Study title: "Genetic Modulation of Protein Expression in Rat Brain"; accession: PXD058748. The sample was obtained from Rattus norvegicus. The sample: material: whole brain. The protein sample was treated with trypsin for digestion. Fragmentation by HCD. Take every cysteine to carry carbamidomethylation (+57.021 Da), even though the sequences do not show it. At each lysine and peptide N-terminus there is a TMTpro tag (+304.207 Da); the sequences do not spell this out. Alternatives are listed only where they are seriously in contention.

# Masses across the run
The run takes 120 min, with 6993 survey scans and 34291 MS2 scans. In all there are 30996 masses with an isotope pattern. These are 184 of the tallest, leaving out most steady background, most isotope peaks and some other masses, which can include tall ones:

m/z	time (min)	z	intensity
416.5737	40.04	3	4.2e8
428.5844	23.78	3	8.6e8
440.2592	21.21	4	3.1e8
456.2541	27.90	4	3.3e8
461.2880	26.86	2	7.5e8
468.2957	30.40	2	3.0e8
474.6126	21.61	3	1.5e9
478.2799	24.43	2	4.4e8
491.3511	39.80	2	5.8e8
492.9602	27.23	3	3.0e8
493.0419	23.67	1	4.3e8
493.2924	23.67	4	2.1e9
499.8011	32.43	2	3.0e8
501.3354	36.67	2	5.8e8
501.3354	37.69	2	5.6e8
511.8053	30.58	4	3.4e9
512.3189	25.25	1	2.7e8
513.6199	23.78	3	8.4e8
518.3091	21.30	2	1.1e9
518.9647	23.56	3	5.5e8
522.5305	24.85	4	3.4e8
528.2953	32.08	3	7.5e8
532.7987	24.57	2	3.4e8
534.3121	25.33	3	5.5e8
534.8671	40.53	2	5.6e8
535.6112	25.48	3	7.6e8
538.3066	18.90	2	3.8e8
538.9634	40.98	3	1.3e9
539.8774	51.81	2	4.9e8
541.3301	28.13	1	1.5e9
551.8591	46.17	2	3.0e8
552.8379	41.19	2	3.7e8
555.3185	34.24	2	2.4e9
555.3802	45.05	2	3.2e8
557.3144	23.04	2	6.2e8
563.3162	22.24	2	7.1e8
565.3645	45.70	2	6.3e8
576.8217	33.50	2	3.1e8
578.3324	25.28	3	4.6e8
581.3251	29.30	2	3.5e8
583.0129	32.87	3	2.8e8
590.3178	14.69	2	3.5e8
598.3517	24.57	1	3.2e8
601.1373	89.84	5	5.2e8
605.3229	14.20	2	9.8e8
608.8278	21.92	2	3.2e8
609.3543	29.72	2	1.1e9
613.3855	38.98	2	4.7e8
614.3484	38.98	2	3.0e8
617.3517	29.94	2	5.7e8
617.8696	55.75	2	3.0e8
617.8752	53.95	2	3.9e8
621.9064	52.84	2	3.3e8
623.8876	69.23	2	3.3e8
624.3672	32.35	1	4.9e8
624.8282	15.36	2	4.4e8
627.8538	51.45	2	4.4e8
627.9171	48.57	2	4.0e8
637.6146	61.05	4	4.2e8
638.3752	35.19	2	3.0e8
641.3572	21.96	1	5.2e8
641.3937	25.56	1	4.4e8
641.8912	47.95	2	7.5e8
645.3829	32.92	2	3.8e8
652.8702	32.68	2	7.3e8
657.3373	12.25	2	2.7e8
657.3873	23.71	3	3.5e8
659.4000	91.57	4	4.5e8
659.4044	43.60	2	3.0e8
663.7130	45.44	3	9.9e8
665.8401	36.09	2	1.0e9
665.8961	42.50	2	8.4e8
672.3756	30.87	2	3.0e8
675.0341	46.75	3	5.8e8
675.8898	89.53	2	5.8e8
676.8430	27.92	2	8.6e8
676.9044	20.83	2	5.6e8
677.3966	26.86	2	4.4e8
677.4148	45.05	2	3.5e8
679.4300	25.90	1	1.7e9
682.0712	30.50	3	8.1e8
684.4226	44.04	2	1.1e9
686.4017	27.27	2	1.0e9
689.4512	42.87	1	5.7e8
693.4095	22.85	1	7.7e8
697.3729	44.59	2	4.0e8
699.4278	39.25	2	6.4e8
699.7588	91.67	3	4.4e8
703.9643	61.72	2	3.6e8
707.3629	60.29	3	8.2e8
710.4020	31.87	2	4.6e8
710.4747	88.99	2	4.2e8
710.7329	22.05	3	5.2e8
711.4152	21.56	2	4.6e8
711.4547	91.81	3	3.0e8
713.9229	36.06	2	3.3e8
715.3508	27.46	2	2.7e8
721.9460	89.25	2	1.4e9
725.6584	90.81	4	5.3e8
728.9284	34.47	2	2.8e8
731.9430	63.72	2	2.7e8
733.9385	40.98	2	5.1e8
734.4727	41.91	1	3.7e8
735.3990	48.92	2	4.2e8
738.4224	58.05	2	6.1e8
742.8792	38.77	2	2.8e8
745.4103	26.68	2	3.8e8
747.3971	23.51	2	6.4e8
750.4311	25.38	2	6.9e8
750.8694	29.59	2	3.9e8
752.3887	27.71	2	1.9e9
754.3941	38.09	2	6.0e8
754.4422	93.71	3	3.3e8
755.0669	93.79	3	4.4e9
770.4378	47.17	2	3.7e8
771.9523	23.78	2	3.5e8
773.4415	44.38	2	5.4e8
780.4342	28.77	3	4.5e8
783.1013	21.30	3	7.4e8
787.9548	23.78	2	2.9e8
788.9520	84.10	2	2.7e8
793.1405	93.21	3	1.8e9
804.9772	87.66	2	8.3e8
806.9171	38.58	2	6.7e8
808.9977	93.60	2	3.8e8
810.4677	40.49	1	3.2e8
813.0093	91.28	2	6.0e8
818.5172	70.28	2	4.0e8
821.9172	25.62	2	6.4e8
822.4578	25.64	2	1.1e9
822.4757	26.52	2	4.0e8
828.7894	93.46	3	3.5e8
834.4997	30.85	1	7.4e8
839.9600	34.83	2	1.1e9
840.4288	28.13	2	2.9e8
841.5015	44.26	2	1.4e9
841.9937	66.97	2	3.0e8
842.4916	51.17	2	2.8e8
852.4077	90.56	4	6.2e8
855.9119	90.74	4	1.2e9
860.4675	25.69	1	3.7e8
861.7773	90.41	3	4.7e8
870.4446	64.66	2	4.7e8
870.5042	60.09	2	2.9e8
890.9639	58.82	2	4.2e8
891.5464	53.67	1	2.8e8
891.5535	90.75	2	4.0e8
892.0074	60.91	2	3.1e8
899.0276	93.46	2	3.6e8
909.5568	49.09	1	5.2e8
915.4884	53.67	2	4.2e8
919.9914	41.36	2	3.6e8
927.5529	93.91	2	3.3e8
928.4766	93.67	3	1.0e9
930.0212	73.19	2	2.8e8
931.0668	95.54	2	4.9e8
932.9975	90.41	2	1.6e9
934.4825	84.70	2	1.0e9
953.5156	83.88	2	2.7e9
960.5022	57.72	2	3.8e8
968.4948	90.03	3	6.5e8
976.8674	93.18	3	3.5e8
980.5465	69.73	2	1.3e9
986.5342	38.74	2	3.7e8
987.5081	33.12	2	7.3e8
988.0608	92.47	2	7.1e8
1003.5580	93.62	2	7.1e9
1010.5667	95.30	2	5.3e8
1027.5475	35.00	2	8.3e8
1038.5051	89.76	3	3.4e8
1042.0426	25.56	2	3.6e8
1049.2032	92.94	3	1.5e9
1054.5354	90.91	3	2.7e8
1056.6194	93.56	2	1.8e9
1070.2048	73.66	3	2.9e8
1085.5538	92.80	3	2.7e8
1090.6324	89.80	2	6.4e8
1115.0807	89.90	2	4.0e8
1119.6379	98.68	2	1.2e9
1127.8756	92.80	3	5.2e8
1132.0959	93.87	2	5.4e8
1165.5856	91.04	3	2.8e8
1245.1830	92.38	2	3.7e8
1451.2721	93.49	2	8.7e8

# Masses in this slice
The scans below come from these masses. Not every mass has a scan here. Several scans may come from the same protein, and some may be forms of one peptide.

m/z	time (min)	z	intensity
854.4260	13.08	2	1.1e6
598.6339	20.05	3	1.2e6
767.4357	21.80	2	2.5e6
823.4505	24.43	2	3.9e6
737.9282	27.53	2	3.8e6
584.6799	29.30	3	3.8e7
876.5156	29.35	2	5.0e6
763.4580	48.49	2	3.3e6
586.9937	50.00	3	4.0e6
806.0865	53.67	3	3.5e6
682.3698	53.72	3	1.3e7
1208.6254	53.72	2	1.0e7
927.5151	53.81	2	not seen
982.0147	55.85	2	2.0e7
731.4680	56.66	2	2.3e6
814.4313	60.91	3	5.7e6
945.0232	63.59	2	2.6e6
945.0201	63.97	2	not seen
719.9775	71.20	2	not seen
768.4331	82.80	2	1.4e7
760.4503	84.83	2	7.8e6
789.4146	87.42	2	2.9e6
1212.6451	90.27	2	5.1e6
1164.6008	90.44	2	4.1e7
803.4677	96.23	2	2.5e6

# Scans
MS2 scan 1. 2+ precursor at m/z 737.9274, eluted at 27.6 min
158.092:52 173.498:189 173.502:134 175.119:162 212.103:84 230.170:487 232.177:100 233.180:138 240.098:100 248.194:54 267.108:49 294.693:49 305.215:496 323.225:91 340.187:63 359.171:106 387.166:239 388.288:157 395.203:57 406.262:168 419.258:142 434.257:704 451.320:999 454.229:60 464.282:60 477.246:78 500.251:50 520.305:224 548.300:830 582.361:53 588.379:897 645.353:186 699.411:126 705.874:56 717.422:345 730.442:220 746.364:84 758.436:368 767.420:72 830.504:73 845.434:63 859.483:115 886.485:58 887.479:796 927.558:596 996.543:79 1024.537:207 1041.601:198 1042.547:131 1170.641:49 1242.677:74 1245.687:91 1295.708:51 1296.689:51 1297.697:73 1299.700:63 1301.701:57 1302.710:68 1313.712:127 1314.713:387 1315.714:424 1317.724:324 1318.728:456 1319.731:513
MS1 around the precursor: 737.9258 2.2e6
Fragment annotation: y1 (451.320), y2 (588.379), y3 (717.422), y4 (830.504), y5 (927.558), y5²⁺ (464.282), y6 (1041.601), b1 (434.257), b2 (548.300), b3 (645.353), b4 (758.436), b5 (887.479), b6 (1024.537), y3-H2O (699.411), a1 (406.262), a2 (520.305), a4 (730.442), a5 (859.483), a6 (996.543), int. NP (212.103), int. EH (267.108), int. PLE (340.187), int. NPLE (454.229), int. PLEH (477.246), intact tag (305.215)
Possible sequences:
1. ENPLEHK (99%)

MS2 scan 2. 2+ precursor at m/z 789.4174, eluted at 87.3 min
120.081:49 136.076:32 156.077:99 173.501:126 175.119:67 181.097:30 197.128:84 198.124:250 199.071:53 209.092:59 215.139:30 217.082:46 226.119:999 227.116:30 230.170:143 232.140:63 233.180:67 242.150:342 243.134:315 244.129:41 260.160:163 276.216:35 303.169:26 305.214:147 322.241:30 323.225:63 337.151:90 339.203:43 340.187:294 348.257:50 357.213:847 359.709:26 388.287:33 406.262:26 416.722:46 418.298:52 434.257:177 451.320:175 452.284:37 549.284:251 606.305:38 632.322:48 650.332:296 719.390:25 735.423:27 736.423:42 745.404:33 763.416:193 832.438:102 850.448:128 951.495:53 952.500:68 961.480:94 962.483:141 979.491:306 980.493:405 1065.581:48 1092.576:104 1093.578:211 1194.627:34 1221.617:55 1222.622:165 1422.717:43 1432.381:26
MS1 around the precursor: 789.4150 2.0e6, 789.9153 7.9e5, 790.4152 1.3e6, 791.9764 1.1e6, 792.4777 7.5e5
Fragment annotation: y2 (260.160), y3 (357.213), b1 (434.257), b2 (549.284), b3 (650.332), b4 (763.416), b5 (850.448), b6 (979.491), b7 (1092.576), b8 (1221.617), y2-H2O (242.150), y2-NH3 (243.134), y3-H2O (339.203), y3-NH3 (340.187), b3-H2O (632.322), b4-H2O (745.404), b5-H2O (832.438), b6-H2O (961.480), a1 (406.262), a4 (735.423), a6 (951.495), int. TL-H2O (197.128), int. PQ-CO (198.124), int. DT-H2O (199.071), int. TL (215.139), int. DT (217.082), int. PQ (226.119), intact tag (305.214)
Possible sequences:
1. EDTLSELEPQL (99%)

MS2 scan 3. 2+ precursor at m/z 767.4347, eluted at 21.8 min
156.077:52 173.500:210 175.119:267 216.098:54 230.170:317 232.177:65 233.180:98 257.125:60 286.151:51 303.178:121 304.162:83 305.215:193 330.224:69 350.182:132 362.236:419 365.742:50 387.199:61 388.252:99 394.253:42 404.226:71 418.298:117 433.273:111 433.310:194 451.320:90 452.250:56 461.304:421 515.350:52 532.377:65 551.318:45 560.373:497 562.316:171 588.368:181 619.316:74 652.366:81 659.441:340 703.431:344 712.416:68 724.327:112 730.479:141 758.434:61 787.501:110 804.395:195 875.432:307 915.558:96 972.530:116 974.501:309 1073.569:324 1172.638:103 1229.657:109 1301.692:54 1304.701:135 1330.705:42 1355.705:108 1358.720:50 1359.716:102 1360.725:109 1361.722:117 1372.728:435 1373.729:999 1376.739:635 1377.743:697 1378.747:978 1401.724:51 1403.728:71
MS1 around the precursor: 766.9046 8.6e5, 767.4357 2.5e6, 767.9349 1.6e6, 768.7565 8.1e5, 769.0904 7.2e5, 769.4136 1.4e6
Fragment annotation: y1 (175.119), y3 (303.178), y4 (404.226), y6 (619.316), y8 (804.395), y9 (875.432), y10 (974.501), y11 (1073.569), y12 (1172.638), b1 (362.236), b2 (461.304), b3 (560.373), b4 (659.441), b5 (730.479), b6 (787.501), b7 (915.558), y3-NH3 (286.151), y4-NH3 (387.199), a2 (433.310), a3 (532.377), parent-H2O²⁺ (758.434), int. AGQ (257.125), intact tag (305.215)
Possible sequences:
1. GVVVAGQSQTGAR (99%)

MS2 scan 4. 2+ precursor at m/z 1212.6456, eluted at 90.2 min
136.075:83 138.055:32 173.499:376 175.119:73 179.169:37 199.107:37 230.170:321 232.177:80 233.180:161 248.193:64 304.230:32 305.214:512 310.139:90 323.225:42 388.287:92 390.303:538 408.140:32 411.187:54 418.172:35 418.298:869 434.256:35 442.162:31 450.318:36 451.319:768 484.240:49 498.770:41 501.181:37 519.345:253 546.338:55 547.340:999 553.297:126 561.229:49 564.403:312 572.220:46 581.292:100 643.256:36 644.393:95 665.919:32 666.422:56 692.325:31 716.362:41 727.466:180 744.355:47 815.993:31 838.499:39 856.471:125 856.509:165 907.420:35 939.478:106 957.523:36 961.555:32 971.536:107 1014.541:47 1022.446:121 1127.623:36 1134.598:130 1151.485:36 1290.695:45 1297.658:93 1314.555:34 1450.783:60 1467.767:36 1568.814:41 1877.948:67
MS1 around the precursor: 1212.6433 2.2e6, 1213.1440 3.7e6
Fragment annotation: y1 (451.319), y2 (564.403), y3 (727.466), y4 (856.509), y5 (971.536), y6 (1134.598), y7 (1297.658), y9 (1467.767), y10 (1568.814), y13 (1877.948), y13²⁺ (939.478), b1 (418.298), b2 (547.340), b3 (644.393), b5 (856.471), b6 (957.523), b7 (1014.541), b8 (1127.623), b9 (1290.695), y4-H2O (838.499), a1 (390.303), a2 (519.345), int. PPD (310.139), int. YDE (408.140), int. PPDT (411.187), int. YYD (442.162), int. PDTGL (484.240), int. PPDTGL (581.292), imm Y (136.075), intact tag (305.214)
Possible sequences:
1. IEPPDTGLYYDEYLK (99%)

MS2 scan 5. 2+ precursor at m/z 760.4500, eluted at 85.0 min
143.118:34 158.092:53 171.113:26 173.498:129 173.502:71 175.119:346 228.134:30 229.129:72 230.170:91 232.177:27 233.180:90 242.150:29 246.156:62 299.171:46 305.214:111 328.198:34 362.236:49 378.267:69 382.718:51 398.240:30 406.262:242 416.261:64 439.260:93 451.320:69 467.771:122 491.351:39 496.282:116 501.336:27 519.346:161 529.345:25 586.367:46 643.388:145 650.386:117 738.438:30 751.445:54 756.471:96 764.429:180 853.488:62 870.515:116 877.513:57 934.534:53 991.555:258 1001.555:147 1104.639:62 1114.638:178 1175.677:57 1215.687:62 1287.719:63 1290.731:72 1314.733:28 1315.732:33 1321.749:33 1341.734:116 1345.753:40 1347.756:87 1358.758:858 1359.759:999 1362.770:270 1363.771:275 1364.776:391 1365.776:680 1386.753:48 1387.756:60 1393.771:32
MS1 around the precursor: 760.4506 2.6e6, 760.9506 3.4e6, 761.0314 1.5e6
Fragment annotation: y1 (175.119), y2 (246.156), y4 (416.261), y5 (529.345), y6 (586.367), y7 (643.388), y8 (756.471), y9 (870.515), y10 (1001.555), y11 (1114.638), b1 (406.262), b2 (519.346), b3 (650.386), b4 (764.429), b5 (877.513), b6 (934.534), b7 (991.555), b8 (1104.639), b9 (1175.677), y1-NH3 (158.092), y2-NH3 (229.129), y3-NH3 (328.198), y9-NH3 (853.488), b2-H2O (501.336), a1 (378.267), a2 (491.351), parent-H2O²⁺ (751.445), int. LGG (228.134), int. GLA (242.150), int. GGLA (299.171), intact tag (305.214)
Possible sequences:
1. TLMNLGGLAVAR (99%)

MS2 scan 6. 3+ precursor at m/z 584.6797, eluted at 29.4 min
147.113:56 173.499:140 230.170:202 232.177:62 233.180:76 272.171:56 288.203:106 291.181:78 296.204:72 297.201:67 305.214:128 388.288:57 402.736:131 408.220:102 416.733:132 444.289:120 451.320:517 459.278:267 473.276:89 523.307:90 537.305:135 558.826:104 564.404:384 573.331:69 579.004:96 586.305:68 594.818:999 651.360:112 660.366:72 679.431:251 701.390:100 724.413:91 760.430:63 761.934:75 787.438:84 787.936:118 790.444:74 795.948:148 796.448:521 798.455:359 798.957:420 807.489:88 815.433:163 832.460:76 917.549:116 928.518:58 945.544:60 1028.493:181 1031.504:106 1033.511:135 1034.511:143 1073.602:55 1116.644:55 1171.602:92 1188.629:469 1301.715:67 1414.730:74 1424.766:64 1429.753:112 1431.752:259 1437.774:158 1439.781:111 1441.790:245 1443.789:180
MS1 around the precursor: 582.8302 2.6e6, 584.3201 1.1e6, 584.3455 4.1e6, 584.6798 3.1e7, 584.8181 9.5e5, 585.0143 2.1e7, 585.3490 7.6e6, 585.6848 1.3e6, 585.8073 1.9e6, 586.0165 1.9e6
Fragment annotation: y1 (451.320), y2 (564.404), y3 (679.431), y4 (807.489), b5 (945.544), b5²⁺ (473.276), b6 (1073.602), b6²⁺ (537.305), b7 (1188.629), b7²⁺ (594.818), b8 (1301.715), b8²⁺ (651.360), b2-NH3 (573.331), b3-NH3 (701.390), b5-NH3 (928.518), b7-NH3 (1171.602), b7-NH3²⁺ (586.305), a5 (917.549), parent-NH3³⁺ (579.004), intact tag (305.214)
Possible sequences:
1. REQARQDLK (75%)

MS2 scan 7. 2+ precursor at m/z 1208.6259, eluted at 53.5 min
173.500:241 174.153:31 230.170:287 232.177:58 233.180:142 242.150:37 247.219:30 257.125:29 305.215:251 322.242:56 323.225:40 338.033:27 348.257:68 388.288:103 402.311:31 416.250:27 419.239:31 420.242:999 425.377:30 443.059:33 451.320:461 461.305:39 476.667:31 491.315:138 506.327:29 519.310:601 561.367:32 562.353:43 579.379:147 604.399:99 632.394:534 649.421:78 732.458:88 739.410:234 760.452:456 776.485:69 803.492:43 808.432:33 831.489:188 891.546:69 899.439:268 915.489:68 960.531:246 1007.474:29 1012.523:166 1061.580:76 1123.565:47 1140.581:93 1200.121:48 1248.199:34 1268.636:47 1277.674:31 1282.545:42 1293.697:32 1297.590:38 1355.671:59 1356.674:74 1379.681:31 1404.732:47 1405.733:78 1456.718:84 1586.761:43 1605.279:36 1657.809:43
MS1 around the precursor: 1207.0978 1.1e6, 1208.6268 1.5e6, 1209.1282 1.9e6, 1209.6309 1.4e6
Fragment annotation: y1 (451.320), y2 (579.379), y3 (739.410), y4 (899.439), y5 (1012.523), y6 (1140.581), y7 (1268.636), y8 (1355.671), y9 (1456.718), b1 (420.242), b2 (519.310), b3 (632.394), b4 (760.452), b5 (831.489), b6 (960.531), b7 (1061.580), b10 (1404.732), y2-H2O (561.367), y2-NH3 (562.353), y6-NH3 (1123.565), a2 (491.315), a3 (604.399), a4 (732.458), a5 (803.492), parent-NH3²⁺ (1200.121), int. LQ (242.150), int. QQ (257.125), intact tag (305.215), y8 iso1 (1356.674), b10 iso1 (1405.733)
Possible sequences:
1. DVLQAETSQQLCCQK (99%)

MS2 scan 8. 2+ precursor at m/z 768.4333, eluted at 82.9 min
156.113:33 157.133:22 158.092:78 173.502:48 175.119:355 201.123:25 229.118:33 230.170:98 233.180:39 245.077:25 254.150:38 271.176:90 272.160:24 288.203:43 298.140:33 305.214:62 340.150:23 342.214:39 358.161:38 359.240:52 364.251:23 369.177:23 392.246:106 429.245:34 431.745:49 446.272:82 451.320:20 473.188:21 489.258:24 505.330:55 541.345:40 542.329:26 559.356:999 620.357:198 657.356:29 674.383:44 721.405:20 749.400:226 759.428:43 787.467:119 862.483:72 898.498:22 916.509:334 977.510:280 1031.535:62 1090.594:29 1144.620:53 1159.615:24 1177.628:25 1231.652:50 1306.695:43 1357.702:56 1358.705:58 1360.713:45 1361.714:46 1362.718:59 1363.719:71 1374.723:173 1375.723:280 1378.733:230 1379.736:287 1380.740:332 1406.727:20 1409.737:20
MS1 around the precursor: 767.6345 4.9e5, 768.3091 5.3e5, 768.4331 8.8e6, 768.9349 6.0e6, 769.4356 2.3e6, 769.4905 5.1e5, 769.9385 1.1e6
Fragment annotation: y1 (175.119), y2 (288.203), y3 (359.240), y4 (446.272), y5 (559.356), y6 (674.383), y7 (787.467), y8 (916.509), y9 (1031.535), y10 (1144.620), b1 (392.246), b2 (505.330), b3 (620.357), b4 (749.400), b5 (862.483), b6 (977.510), b7 (1090.594), b8 (1177.628), y1-NH3 (158.092), y2-NH3 (271.176), y3-NH3 (342.214), y4-NH3 (429.245), y5-H2O (541.345), y5-NH3 (542.329), y6-NH3 (657.356), y8-H2O (898.498), b8-H2O (1159.615), a1 (364.251), a4 (721.405), parent-H2O²⁺ (759.428), int. LS (201.123), int. LD (229.118), int. DE (245.077), int. LSA-H2O (254.150), int. LSA (272.160), int. LDE-H2O (340.150), int. LDE (358.161), int. DEID (473.188), intact tag (305.214)
Possible sequences:
1. SLDEIDLSALR (99%)

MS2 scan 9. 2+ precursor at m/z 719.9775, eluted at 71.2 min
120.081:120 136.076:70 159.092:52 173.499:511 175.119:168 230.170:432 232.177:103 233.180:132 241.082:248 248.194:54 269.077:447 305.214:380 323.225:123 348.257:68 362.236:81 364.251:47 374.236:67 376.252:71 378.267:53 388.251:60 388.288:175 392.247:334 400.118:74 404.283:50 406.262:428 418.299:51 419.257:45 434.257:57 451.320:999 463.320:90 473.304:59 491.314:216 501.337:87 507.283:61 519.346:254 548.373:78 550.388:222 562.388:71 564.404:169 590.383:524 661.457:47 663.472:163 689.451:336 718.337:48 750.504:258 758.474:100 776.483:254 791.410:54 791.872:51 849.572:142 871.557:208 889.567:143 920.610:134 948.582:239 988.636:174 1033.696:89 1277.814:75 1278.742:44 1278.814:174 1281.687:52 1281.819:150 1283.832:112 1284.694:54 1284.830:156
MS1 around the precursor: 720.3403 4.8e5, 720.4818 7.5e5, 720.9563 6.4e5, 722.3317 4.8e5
Fragment annotation: y1 (451.320), y2 (550.388), y3 (663.472), y4 (750.504), y5 (849.572), y6 (920.610), y7 (1033.696), b1 (406.262), b2 (519.346), b3 (590.383), b4 (689.451), b5 (776.483), b6 (889.567), b7 (988.636), b2-H2O (501.337), b5-H2O (758.474), b6-H2O (871.557), a1 (378.267), a3 (562.388), a4 (661.457), intact tag (305.214)
Possible sequences:
1. TIAVSLVK (99%)

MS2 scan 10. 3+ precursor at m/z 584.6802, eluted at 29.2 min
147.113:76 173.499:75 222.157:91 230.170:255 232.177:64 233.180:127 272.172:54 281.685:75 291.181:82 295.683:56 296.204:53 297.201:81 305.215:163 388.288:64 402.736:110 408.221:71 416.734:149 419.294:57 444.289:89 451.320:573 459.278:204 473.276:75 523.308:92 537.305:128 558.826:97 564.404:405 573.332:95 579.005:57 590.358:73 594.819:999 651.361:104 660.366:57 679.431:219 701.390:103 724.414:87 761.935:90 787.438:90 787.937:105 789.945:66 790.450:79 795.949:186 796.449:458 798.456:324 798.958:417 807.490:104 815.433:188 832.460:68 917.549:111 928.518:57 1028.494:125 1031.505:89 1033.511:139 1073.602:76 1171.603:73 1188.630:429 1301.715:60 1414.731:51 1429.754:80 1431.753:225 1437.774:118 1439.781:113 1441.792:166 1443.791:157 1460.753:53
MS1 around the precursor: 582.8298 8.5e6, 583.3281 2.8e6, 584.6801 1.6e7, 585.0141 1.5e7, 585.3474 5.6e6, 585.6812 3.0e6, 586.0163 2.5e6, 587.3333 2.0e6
Fragment annotation: y1 (451.320), y2 (564.404), y3 (679.431), y4 (807.490), b2 (590.358), b2²⁺ (295.683), b5²⁺ (473.276), b6 (1073.602), b6²⁺ (537.305), b7 (1188.630), b7²⁺ (594.819), b8 (1301.715), b8²⁺ (651.361), y4-NH3 (790.450), b2-NH3 (573.332), b3-NH3 (701.390), b5-NH3 (928.518), b7-NH3 (1171.603), parent-NH3³⁺ (579.005), intact tag (305.215)
Possible sequences:
1. REQARQDLK (80%)

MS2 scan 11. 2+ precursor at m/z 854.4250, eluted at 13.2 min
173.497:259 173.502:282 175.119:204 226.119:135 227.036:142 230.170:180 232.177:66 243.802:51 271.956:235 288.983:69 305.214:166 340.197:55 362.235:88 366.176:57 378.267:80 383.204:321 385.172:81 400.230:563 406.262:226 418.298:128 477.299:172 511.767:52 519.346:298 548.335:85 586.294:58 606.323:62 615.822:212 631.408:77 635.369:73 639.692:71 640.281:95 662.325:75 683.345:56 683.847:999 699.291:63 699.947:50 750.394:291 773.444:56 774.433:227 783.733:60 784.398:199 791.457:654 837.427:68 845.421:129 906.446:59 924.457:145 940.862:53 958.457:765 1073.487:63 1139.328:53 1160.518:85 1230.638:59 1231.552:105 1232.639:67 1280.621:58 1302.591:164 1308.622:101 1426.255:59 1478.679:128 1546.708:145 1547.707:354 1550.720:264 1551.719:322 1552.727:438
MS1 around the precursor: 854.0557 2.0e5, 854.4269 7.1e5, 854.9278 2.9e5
Fragment annotation: y1 (175.119), y3 (400.230), y5 (586.294), y7 (784.398), y9 (958.457), y10 (1073.487), y11 (1160.518), y12 (1231.552), y13 (1302.591), b1 (406.262), b2 (477.299), b3 (548.335), b4 (635.369), b5 (750.394), b6 (837.427), b7 (924.457), b11 (1308.622), y3-NH3 (383.204), b7-H2O (906.446), a1 (378.267), a11 (1280.621), parent-H2O²⁺ (845.421), int. PTGE (385.172), intact tag (305.214)
Possible sequences:
1. TAASDSSPTGEPQR (99%)

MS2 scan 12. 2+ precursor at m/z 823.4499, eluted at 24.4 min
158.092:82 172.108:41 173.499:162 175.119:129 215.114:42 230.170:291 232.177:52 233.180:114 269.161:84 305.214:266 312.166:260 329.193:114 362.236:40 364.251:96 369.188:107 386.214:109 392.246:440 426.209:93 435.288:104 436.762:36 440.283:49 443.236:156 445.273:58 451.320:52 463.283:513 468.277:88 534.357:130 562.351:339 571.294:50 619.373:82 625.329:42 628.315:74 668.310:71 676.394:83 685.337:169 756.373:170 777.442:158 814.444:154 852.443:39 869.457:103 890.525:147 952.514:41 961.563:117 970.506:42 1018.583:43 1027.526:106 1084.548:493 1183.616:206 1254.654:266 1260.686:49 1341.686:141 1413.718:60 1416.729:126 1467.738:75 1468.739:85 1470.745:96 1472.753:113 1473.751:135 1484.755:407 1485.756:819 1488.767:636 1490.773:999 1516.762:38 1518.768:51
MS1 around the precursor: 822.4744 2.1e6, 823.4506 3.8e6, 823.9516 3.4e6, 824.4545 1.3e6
Fragment annotation: y1 (175.119), y3 (329.193), y4 (386.214), y5 (443.236), y6 (571.294), y7 (628.315), y8 (685.337), y9 (756.373), y10 (869.457), y11 (970.506), y12 (1027.526), y13 (1084.548), y14 (1183.616), y15 (1254.654), b1 (392.246), b2 (463.283), b3 (562.351), b4 (619.373), b5 (676.394), b6 (777.442), b7 (890.525), b8 (961.563), b9 (1018.583), b12 (1260.686), y1-NH3 (158.092), y2-NH3 (215.114), y3-NH3 (312.166), y4-NH3 (369.188), y5-NH3 (426.209), y8-NH3 (668.310), b2-H2O (445.273), a1 (364.251), a2 (435.288), a3 (534.357), parent-H2O²⁺ (814.444), intact tag (305.214)
Possible sequences:
1. SAVGGTLAGGQGGPGR (99%)

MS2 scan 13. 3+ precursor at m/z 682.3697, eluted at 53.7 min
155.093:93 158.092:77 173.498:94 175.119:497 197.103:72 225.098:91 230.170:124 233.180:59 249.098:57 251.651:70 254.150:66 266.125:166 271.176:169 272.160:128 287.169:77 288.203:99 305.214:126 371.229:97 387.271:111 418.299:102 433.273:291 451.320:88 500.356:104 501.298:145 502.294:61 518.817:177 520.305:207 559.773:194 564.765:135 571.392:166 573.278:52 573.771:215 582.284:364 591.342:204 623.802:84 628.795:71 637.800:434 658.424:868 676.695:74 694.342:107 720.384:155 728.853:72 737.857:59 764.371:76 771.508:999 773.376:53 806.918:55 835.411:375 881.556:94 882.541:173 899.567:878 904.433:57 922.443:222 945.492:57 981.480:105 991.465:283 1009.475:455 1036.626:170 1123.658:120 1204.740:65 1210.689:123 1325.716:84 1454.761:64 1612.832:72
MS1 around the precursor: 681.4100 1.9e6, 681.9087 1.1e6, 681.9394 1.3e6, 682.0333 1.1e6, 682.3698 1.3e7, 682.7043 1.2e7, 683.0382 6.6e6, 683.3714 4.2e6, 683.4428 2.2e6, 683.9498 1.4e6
Fragment annotation: y1 (175.119), y2 (288.203), y3 (387.271), y4 (500.356), y5 (571.392), y6 (658.424), y7 (771.508), y8 (899.567), y9 (1036.626), y9²⁺ (518.817), y10 (1123.658), y11 (1210.689), y12 (1325.716), y13 (1454.761), y15 (1612.832), y15²⁺ (806.918), b1 (433.273), b2 (520.305), b3 (591.342), b4 (720.384), b5 (835.411), b6 (922.443), b7 (1009.475), b8²⁺ (573.771), b9²⁺ (637.800), b10²⁺ (694.342), b11²⁺ (737.857), b12²⁺ (773.376), y1-NH3 (158.092), y2-NH3 (271.176), y8-H2O (881.556), y8-NH3 (882.541), b2-H2O (502.294), b6-H2O (904.433), b7-H2O (991.465), b8-H2O²⁺ (564.765), b9-H2O²⁺ (628.795), b11-H2O²⁺ (728.853), b12-H2O²⁺ (764.371), a7 (981.480), parent-NH3³⁺ (676.695), int. SH-CO (197.103), int. SH (225.098), int. ISA-H2O (254.150), int. HQ (266.125), int. ISA (272.160), int. SALV (371.229), intact tag (305.214)
Possible sequences:
1. QSAEDSSHQISALVLR (99%)

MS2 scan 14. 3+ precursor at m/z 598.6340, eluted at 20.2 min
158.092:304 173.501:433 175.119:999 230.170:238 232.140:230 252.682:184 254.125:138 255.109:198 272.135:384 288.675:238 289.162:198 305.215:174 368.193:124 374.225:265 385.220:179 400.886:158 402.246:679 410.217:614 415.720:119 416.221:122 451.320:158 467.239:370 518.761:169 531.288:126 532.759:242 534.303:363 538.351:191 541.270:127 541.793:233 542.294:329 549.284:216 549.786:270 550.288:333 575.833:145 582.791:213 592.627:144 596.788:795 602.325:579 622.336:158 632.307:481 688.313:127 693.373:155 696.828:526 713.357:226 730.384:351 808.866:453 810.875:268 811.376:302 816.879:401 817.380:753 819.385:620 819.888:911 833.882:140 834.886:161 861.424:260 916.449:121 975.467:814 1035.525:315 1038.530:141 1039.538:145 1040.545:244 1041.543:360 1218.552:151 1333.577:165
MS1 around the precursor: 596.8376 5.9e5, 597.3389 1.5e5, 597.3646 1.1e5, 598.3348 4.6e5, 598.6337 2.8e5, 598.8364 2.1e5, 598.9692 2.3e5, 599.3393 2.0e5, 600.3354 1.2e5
Fragment annotation: y1 (175.119), y2 (289.162), y3 (402.246), y4 (531.288), y5 (602.325), y6 (730.384), y7 (861.424), y8 (975.467), y10 (1218.552), y11 (1333.577), b2²⁺ (288.675), b4²⁺ (410.217), b5²⁺ (467.239), b6²⁺ (532.759), b7²⁺ (596.788), b8²⁺ (632.307), b9²⁺ (696.828), y1-NH3 (158.092), y2-NH3 (272.135), y3-NH3 (385.220), y6-NH3 (713.357), b5-NH3 (916.449), b9-NH3²⁺ (688.313), parent-H2O³⁺ (592.627), intact tag (305.215)
Possible sequences:
1. RDQDNMQAELNR (99%)

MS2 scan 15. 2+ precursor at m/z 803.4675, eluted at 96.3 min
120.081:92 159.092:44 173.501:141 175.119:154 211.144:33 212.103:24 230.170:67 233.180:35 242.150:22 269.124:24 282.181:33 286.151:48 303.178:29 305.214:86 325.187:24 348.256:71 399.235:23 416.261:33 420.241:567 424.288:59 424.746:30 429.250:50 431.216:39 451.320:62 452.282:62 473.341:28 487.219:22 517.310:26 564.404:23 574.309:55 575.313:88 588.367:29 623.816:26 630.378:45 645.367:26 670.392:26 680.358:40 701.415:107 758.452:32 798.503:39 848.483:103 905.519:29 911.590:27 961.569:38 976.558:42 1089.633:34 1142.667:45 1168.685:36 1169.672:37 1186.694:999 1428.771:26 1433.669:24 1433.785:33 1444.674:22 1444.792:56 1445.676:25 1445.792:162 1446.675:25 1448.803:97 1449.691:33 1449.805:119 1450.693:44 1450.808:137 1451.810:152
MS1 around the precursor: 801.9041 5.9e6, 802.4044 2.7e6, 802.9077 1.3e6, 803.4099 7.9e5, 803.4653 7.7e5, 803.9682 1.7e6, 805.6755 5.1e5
Fragment annotation: y1 (175.119), y2 (303.178), y3 (416.261), y4 (517.310), y5 (645.367), y6 (758.452), y7 (905.519), y8 (976.558), y10 (1186.694), b1 (420.241), b3 (630.378), b4 (701.415), b5 (848.483), b6 (961.569), b7 (1089.633), y2-NH3 (286.151), y3-NH3 (399.235), y10-H2O (1168.685), y10-NH3 (1169.672), int. PL (211.144), int. LQ (242.150), int. PLA (282.181), int. PLAF (429.250), int. PLAFLQ (670.392), imm F (120.081), intact tag (305.214)
Possible sequences:
1. DPLAFLQTLQR (99%)

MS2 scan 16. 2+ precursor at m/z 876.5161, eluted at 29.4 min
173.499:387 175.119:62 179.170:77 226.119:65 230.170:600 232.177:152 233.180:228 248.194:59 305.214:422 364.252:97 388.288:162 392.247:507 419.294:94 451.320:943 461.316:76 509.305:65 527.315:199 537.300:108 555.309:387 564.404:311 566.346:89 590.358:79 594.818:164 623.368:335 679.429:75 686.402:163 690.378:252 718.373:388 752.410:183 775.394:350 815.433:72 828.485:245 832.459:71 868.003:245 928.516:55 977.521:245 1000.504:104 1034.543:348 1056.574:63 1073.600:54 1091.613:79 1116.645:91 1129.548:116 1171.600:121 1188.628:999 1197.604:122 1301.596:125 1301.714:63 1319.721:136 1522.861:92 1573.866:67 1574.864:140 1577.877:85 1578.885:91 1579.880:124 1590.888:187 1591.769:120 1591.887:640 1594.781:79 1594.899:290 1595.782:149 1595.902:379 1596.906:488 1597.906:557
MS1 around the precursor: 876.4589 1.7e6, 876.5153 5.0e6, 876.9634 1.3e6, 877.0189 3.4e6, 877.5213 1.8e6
Fragment annotation: y1 (451.320), y2 (564.404), y3 (679.429), b1 (461.316), b2 (590.358), b6 (1073.600), b6²⁺ (537.300), b7 (1188.628), b7²⁺ (594.818), b8 (1301.714), y6-NH3²⁺ (509.305), b5-NH3 (928.516), b6-NH3 (1056.574), b7-NH3 (1171.600), parent-NH3²⁺ (868.003), intact tag (305.214)
Possible sequences:
1. REQARQDLK (85%)

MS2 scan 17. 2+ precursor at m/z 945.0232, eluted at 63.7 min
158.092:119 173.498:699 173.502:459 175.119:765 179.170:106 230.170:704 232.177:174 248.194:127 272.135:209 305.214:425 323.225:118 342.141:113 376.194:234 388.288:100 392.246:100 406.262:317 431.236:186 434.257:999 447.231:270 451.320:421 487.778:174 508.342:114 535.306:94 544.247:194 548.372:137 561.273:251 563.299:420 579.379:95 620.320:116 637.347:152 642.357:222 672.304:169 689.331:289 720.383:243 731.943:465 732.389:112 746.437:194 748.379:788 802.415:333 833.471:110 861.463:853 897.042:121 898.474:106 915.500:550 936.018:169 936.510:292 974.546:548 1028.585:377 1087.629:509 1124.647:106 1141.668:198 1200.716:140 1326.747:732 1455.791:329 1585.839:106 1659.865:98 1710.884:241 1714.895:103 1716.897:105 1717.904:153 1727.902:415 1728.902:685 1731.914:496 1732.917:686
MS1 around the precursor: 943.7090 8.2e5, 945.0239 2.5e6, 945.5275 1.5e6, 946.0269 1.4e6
Fragment annotation: y1 (175.119), y3 (376.194), y4 (447.231), y5 (561.273), y6 (689.331), y7 (802.415), y8 (915.500), y9 (1028.585), y10 (1141.668), y12 (1326.747), y13 (1455.791), b1 (434.257), b2 (563.299), b3 (620.320), b4 (748.379), b5 (861.463), b6 (974.546), b7 (1087.629), b8 (1200.716), y1-NH3 (158.092), y2-NH3 (272.135), y5-NH3 (544.247), y6-NH3 (672.304), y8-NH3 (898.474), y10-NH3 (1124.647), a1 (406.262), a2 (535.306), a4 (720.383), a5 (833.471), parent-H2O²⁺ (936.018), parent-NH3²⁺ (936.510), intact tag (305.214)
Possible sequences:
1. EEGQLILLQNASNR (99%)

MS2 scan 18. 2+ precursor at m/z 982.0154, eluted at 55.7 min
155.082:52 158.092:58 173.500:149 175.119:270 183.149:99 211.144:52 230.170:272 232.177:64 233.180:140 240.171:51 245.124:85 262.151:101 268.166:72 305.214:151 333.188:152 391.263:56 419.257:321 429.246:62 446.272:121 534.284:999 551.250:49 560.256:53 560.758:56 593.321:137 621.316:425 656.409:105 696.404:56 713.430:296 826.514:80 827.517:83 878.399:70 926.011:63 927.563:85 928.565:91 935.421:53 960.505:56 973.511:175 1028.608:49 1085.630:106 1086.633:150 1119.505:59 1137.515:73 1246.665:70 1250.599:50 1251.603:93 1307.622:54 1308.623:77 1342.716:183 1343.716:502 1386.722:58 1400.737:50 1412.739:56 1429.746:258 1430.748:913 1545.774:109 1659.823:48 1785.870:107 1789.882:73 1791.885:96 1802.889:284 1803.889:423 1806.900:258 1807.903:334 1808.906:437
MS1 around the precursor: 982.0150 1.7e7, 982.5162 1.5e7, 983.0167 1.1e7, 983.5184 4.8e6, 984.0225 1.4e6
Fragment annotation: y1 (175.119), y2 (262.151), y3 (333.188), y4 (446.272), y6 (656.409), y7 (713.430), y8 (826.514), y9 (927.563), y10 (1028.608), y11 (1085.630), y13 (1342.716), y14 (1429.746), b1 (419.257), b2 (534.284), b3 (621.316), b5 (878.399), b6 (935.421), b8 (1137.515), b9 (1250.599), b10 (1307.622), y1-NH3 (158.092), y2-NH3 (245.124), y4-NH3 (429.246), y7-NH3 (696.404), b8-H2O (1119.505), a1 (391.263), a3 (593.321), parent-NH3²⁺ (973.511), int. GP (155.082), int. PI-CO (183.149), int. PI (211.144), int. IGP (268.166), intact tag (305.214), y8 iso1 (827.517), y9 iso1 (928.565), b10 iso1 (1308.623)
Possible sequences:
1. NDSPCGTTIGPILASR (99%)

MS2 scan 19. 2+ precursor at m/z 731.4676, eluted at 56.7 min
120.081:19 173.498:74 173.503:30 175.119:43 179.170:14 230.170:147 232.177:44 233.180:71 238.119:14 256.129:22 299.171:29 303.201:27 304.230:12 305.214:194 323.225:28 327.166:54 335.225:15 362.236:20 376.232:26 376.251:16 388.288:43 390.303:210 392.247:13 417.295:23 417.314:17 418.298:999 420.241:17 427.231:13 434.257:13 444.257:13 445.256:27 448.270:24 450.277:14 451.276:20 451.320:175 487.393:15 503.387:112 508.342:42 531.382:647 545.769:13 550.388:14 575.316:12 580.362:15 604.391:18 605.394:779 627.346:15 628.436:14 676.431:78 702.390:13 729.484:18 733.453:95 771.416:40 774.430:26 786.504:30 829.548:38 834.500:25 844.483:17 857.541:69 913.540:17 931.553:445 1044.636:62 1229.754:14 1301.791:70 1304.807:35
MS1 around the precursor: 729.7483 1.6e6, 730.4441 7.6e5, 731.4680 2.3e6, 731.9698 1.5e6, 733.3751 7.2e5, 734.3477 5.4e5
Fragment annotation: y1 (451.320), y2 (508.342), y3 (605.394), y4 (676.431), y5 (733.453), y6 (834.500), y7 (931.553), y8 (1044.636), b1 (418.298), b2 (531.382), b3 (628.436), b4 (729.484), b5 (786.504), b6 (857.541), y7-H2O (913.540), a1 (390.303), a2 (503.387), a6 (829.548), int. PTG-H2O (238.119), int. PTG (256.129), int. PTGA (327.166), intact tag (305.214)
Possible sequences:
1. LIPTGAPGK (99%)

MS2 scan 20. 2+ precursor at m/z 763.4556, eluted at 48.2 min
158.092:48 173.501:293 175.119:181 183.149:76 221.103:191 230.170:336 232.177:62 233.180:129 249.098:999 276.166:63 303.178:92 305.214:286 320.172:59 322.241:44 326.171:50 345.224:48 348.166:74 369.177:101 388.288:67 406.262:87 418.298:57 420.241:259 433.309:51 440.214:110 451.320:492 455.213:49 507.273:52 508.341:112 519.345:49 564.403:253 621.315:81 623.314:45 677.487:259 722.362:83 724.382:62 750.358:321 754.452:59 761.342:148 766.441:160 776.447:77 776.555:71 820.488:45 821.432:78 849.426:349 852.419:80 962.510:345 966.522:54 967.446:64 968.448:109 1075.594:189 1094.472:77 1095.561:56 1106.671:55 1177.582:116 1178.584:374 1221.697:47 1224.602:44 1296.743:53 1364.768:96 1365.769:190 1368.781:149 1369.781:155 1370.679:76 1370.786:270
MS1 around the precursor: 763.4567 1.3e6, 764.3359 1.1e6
Fragment annotation: y1 (451.320), y2 (564.403), y3 (677.487), y4 (776.555), y7 (1106.671), b1 (420.241), b2 (507.273), b3 (621.315), b4 (750.358), b5 (849.426), b6 (962.510), b7 (1075.594), y1-H2O (433.309), a4 (722.362), a5 (821.432), parent-H2O²⁺ (754.452), intact tag (305.214)
Possible sequences:
1. DSNEVLLK (99%)

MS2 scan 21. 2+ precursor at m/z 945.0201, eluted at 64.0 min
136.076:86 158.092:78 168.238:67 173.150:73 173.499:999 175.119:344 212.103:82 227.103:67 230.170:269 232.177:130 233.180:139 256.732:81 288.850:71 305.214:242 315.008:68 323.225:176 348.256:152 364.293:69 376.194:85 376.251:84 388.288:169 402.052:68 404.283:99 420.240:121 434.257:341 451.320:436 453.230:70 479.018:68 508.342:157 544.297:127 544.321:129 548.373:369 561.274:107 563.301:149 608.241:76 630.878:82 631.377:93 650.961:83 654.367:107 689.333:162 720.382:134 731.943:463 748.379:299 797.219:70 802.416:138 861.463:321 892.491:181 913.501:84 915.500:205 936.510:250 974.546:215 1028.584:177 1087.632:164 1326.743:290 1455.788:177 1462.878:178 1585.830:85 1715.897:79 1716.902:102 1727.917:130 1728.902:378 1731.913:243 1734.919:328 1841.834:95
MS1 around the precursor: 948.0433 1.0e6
Same precursor as scan 17 and at about the same time. Recurring here: that scan's y3, y5, y6, y7, y8, y9, y12 and y13.
Fragment annotation: y1 (175.119), y3 (376.194), y5 (561.274), y6 (689.333), y7 (802.416), y8 (915.500), y9 (1028.584), y12 (1326.743), y13 (1455.788), b1 (434.257), b2 (563.301), b4 (748.379), b5 (861.463), b6 (974.546), b7 (1087.632), y1-NH3 (158.092), a4 (720.382), parent-NH3²⁺ (936.510), intact tag (305.214)
Possible sequences:
1. EEGQLILLQNASNR (99%)

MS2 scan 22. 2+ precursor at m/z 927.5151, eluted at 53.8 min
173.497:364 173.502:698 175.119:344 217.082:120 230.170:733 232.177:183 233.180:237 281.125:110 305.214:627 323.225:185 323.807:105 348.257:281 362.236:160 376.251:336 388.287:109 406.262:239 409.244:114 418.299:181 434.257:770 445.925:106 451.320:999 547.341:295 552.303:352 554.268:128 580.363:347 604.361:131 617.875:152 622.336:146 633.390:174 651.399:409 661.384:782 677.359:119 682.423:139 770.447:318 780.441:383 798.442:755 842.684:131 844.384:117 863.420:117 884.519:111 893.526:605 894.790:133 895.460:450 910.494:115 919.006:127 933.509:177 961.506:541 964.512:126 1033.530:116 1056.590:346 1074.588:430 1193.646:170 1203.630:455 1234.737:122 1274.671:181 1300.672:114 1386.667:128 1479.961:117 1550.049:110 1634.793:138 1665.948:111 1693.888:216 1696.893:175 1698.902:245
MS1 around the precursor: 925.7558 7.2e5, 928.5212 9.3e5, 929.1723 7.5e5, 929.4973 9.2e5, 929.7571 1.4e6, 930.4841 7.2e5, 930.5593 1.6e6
Fragment annotation: y1 (451.320), y2 (580.363), y3 (651.399), y4 (780.441), y5 (893.526), y6 (1056.590), y7 (1193.646), b1 (434.257), b2 (547.341), b3 (661.384), b4 (798.442), b5 (961.506), b6 (1074.588), b7 (1203.630), b8 (1274.671), a1 (406.262), a3 (633.390), a4 (770.447), a5 (933.509), parent-NH3²⁺ (919.006), intact tag (305.214)
Possible sequences:
1. ELNHYLEAEK (99%)

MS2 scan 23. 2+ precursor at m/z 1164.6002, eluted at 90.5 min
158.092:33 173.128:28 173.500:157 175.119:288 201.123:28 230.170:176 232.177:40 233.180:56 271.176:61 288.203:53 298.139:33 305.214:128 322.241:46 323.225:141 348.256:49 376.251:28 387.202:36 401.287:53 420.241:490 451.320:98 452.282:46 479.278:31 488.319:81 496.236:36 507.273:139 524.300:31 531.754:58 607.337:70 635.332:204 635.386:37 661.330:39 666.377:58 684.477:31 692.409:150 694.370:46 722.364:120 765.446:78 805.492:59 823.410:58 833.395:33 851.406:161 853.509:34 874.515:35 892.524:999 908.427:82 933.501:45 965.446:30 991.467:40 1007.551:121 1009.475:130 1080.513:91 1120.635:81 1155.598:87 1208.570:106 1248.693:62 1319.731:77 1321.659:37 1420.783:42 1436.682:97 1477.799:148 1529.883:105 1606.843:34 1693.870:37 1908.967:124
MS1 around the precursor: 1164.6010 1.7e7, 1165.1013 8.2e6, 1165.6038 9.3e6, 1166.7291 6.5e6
Fragment annotation: y1 (175.119), y2 (288.203), y3 (401.287), y4 (488.319), y5 (635.386), y6 (692.409), y7 (805.492), y8 (892.524), y9 (1007.551), y10 (1120.635), y11 (1248.693), y12 (1319.731), y13 (1420.783), y14 (1477.799), y15 (1606.843), y16 (1693.870), y18 (1908.967), b1 (420.241), b2 (507.273), b3 (635.332), b4 (722.364), b5 (851.406), b6 (908.427), b7 (1009.475), b8 (1080.513), b9 (1208.570), b10 (1321.659), b11 (1436.682), y1-NH3 (158.092), y2-NH3 (271.176), y8-H2O (874.515), b5-H2O (833.395), b7-H2O (991.467), a2 (479.278), a3 (607.337), a4 (694.370), a5 (823.410), parent-H2O²⁺ (1155.598), int. SI-CO (173.128), int. SI (201.123), intact tag (305.214)
Possible sequences:
1. DSQSEGTAQLDSIGFSIIR (99%)

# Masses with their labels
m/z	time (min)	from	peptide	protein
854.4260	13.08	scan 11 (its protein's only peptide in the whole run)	TAASDSSPTGEPQR	Mon1b (rests on one peptide)
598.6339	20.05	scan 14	RDQDNMQAELNR	Kif5b
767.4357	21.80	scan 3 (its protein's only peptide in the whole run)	GVVVAGQSQTGAR	Atxn1l (rests on one peptide)
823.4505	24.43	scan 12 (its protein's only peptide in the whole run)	SAVGGTLAGGQGGPGR	Shank3 (rests on one peptide)
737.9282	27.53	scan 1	ENPLEHK	Arhgap26
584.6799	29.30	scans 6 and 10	REQARQDLK (uncertain)	Kif5b, if the peptide is right
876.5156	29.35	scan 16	REQARQDLK	Kif5b
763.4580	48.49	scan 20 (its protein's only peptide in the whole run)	DSNEVLLK	Macrod2 (rests on one peptide)
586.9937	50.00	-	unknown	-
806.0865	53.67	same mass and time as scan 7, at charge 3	DVLQAETSQQLCCQK	Snx6
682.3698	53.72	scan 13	QSAEDSSHQISALVLR	Rabep1
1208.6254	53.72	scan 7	DVLQAETSQQLCCQK	Snx6
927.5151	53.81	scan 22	ELNHYLEAEK	Rabep1
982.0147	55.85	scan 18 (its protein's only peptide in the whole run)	NDSPCGTTIGPILASR	Dnpep (rests on one peptide)
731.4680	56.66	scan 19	LIPTGAPGK	Tnik
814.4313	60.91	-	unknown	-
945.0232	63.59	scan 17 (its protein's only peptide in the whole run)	EEGQLILLQNASNR	Pla2g6 (rests on one peptide)
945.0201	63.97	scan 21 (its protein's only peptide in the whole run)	EEGQLILLQNASNR	Pla2g6 (rests on one peptide)
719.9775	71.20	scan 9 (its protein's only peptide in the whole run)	TIAVSLVK	Rufy2 (rests on one peptide)
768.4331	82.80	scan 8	SLDEIDLSALR	Tnik
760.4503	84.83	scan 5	TLMNLGGLAVAR	Tagln2
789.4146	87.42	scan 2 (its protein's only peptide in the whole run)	EDTLSELEPQL	Inpp5k (rests on one peptide)
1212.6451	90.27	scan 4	IEPPDTGLYYDEYLK	Nucb2
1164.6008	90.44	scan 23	DSQSEGTAQLDSIGFSIIR	Arhgap26
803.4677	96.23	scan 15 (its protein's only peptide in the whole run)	DPLAFLQTLQR	Cyp7b1 (rests on one peptide)

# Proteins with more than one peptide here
- Scans 1 and 23: 2 peptides of Rho GTPase-activating protein 26 (Arhgap26, A0A8I6APL5). These scans cover residues 255-261 and 376-394 of its 814 residues.
- Scans 8 and 19: 2 peptides of non-specific serine/threonine protein kinase (Tnik, A0A0G2K490). These scans cover residues 9-19 and 863-871 of its 1360 residues.
- Scans 13 and 22: 2 peptides of Rab GTPase-binding effector protein 1 (Rabep1, O35550). These scans cover residues 219-228 and 587-602 of its 862 residues.
- Scans 14 and 16: 2 peptides of Kinesin-1 heavy chain (Kif5b, Q2PQA9). These scans cover residues 465-476 and 775-783 of its 963 residues. Scans 6 and 10 may belong here too.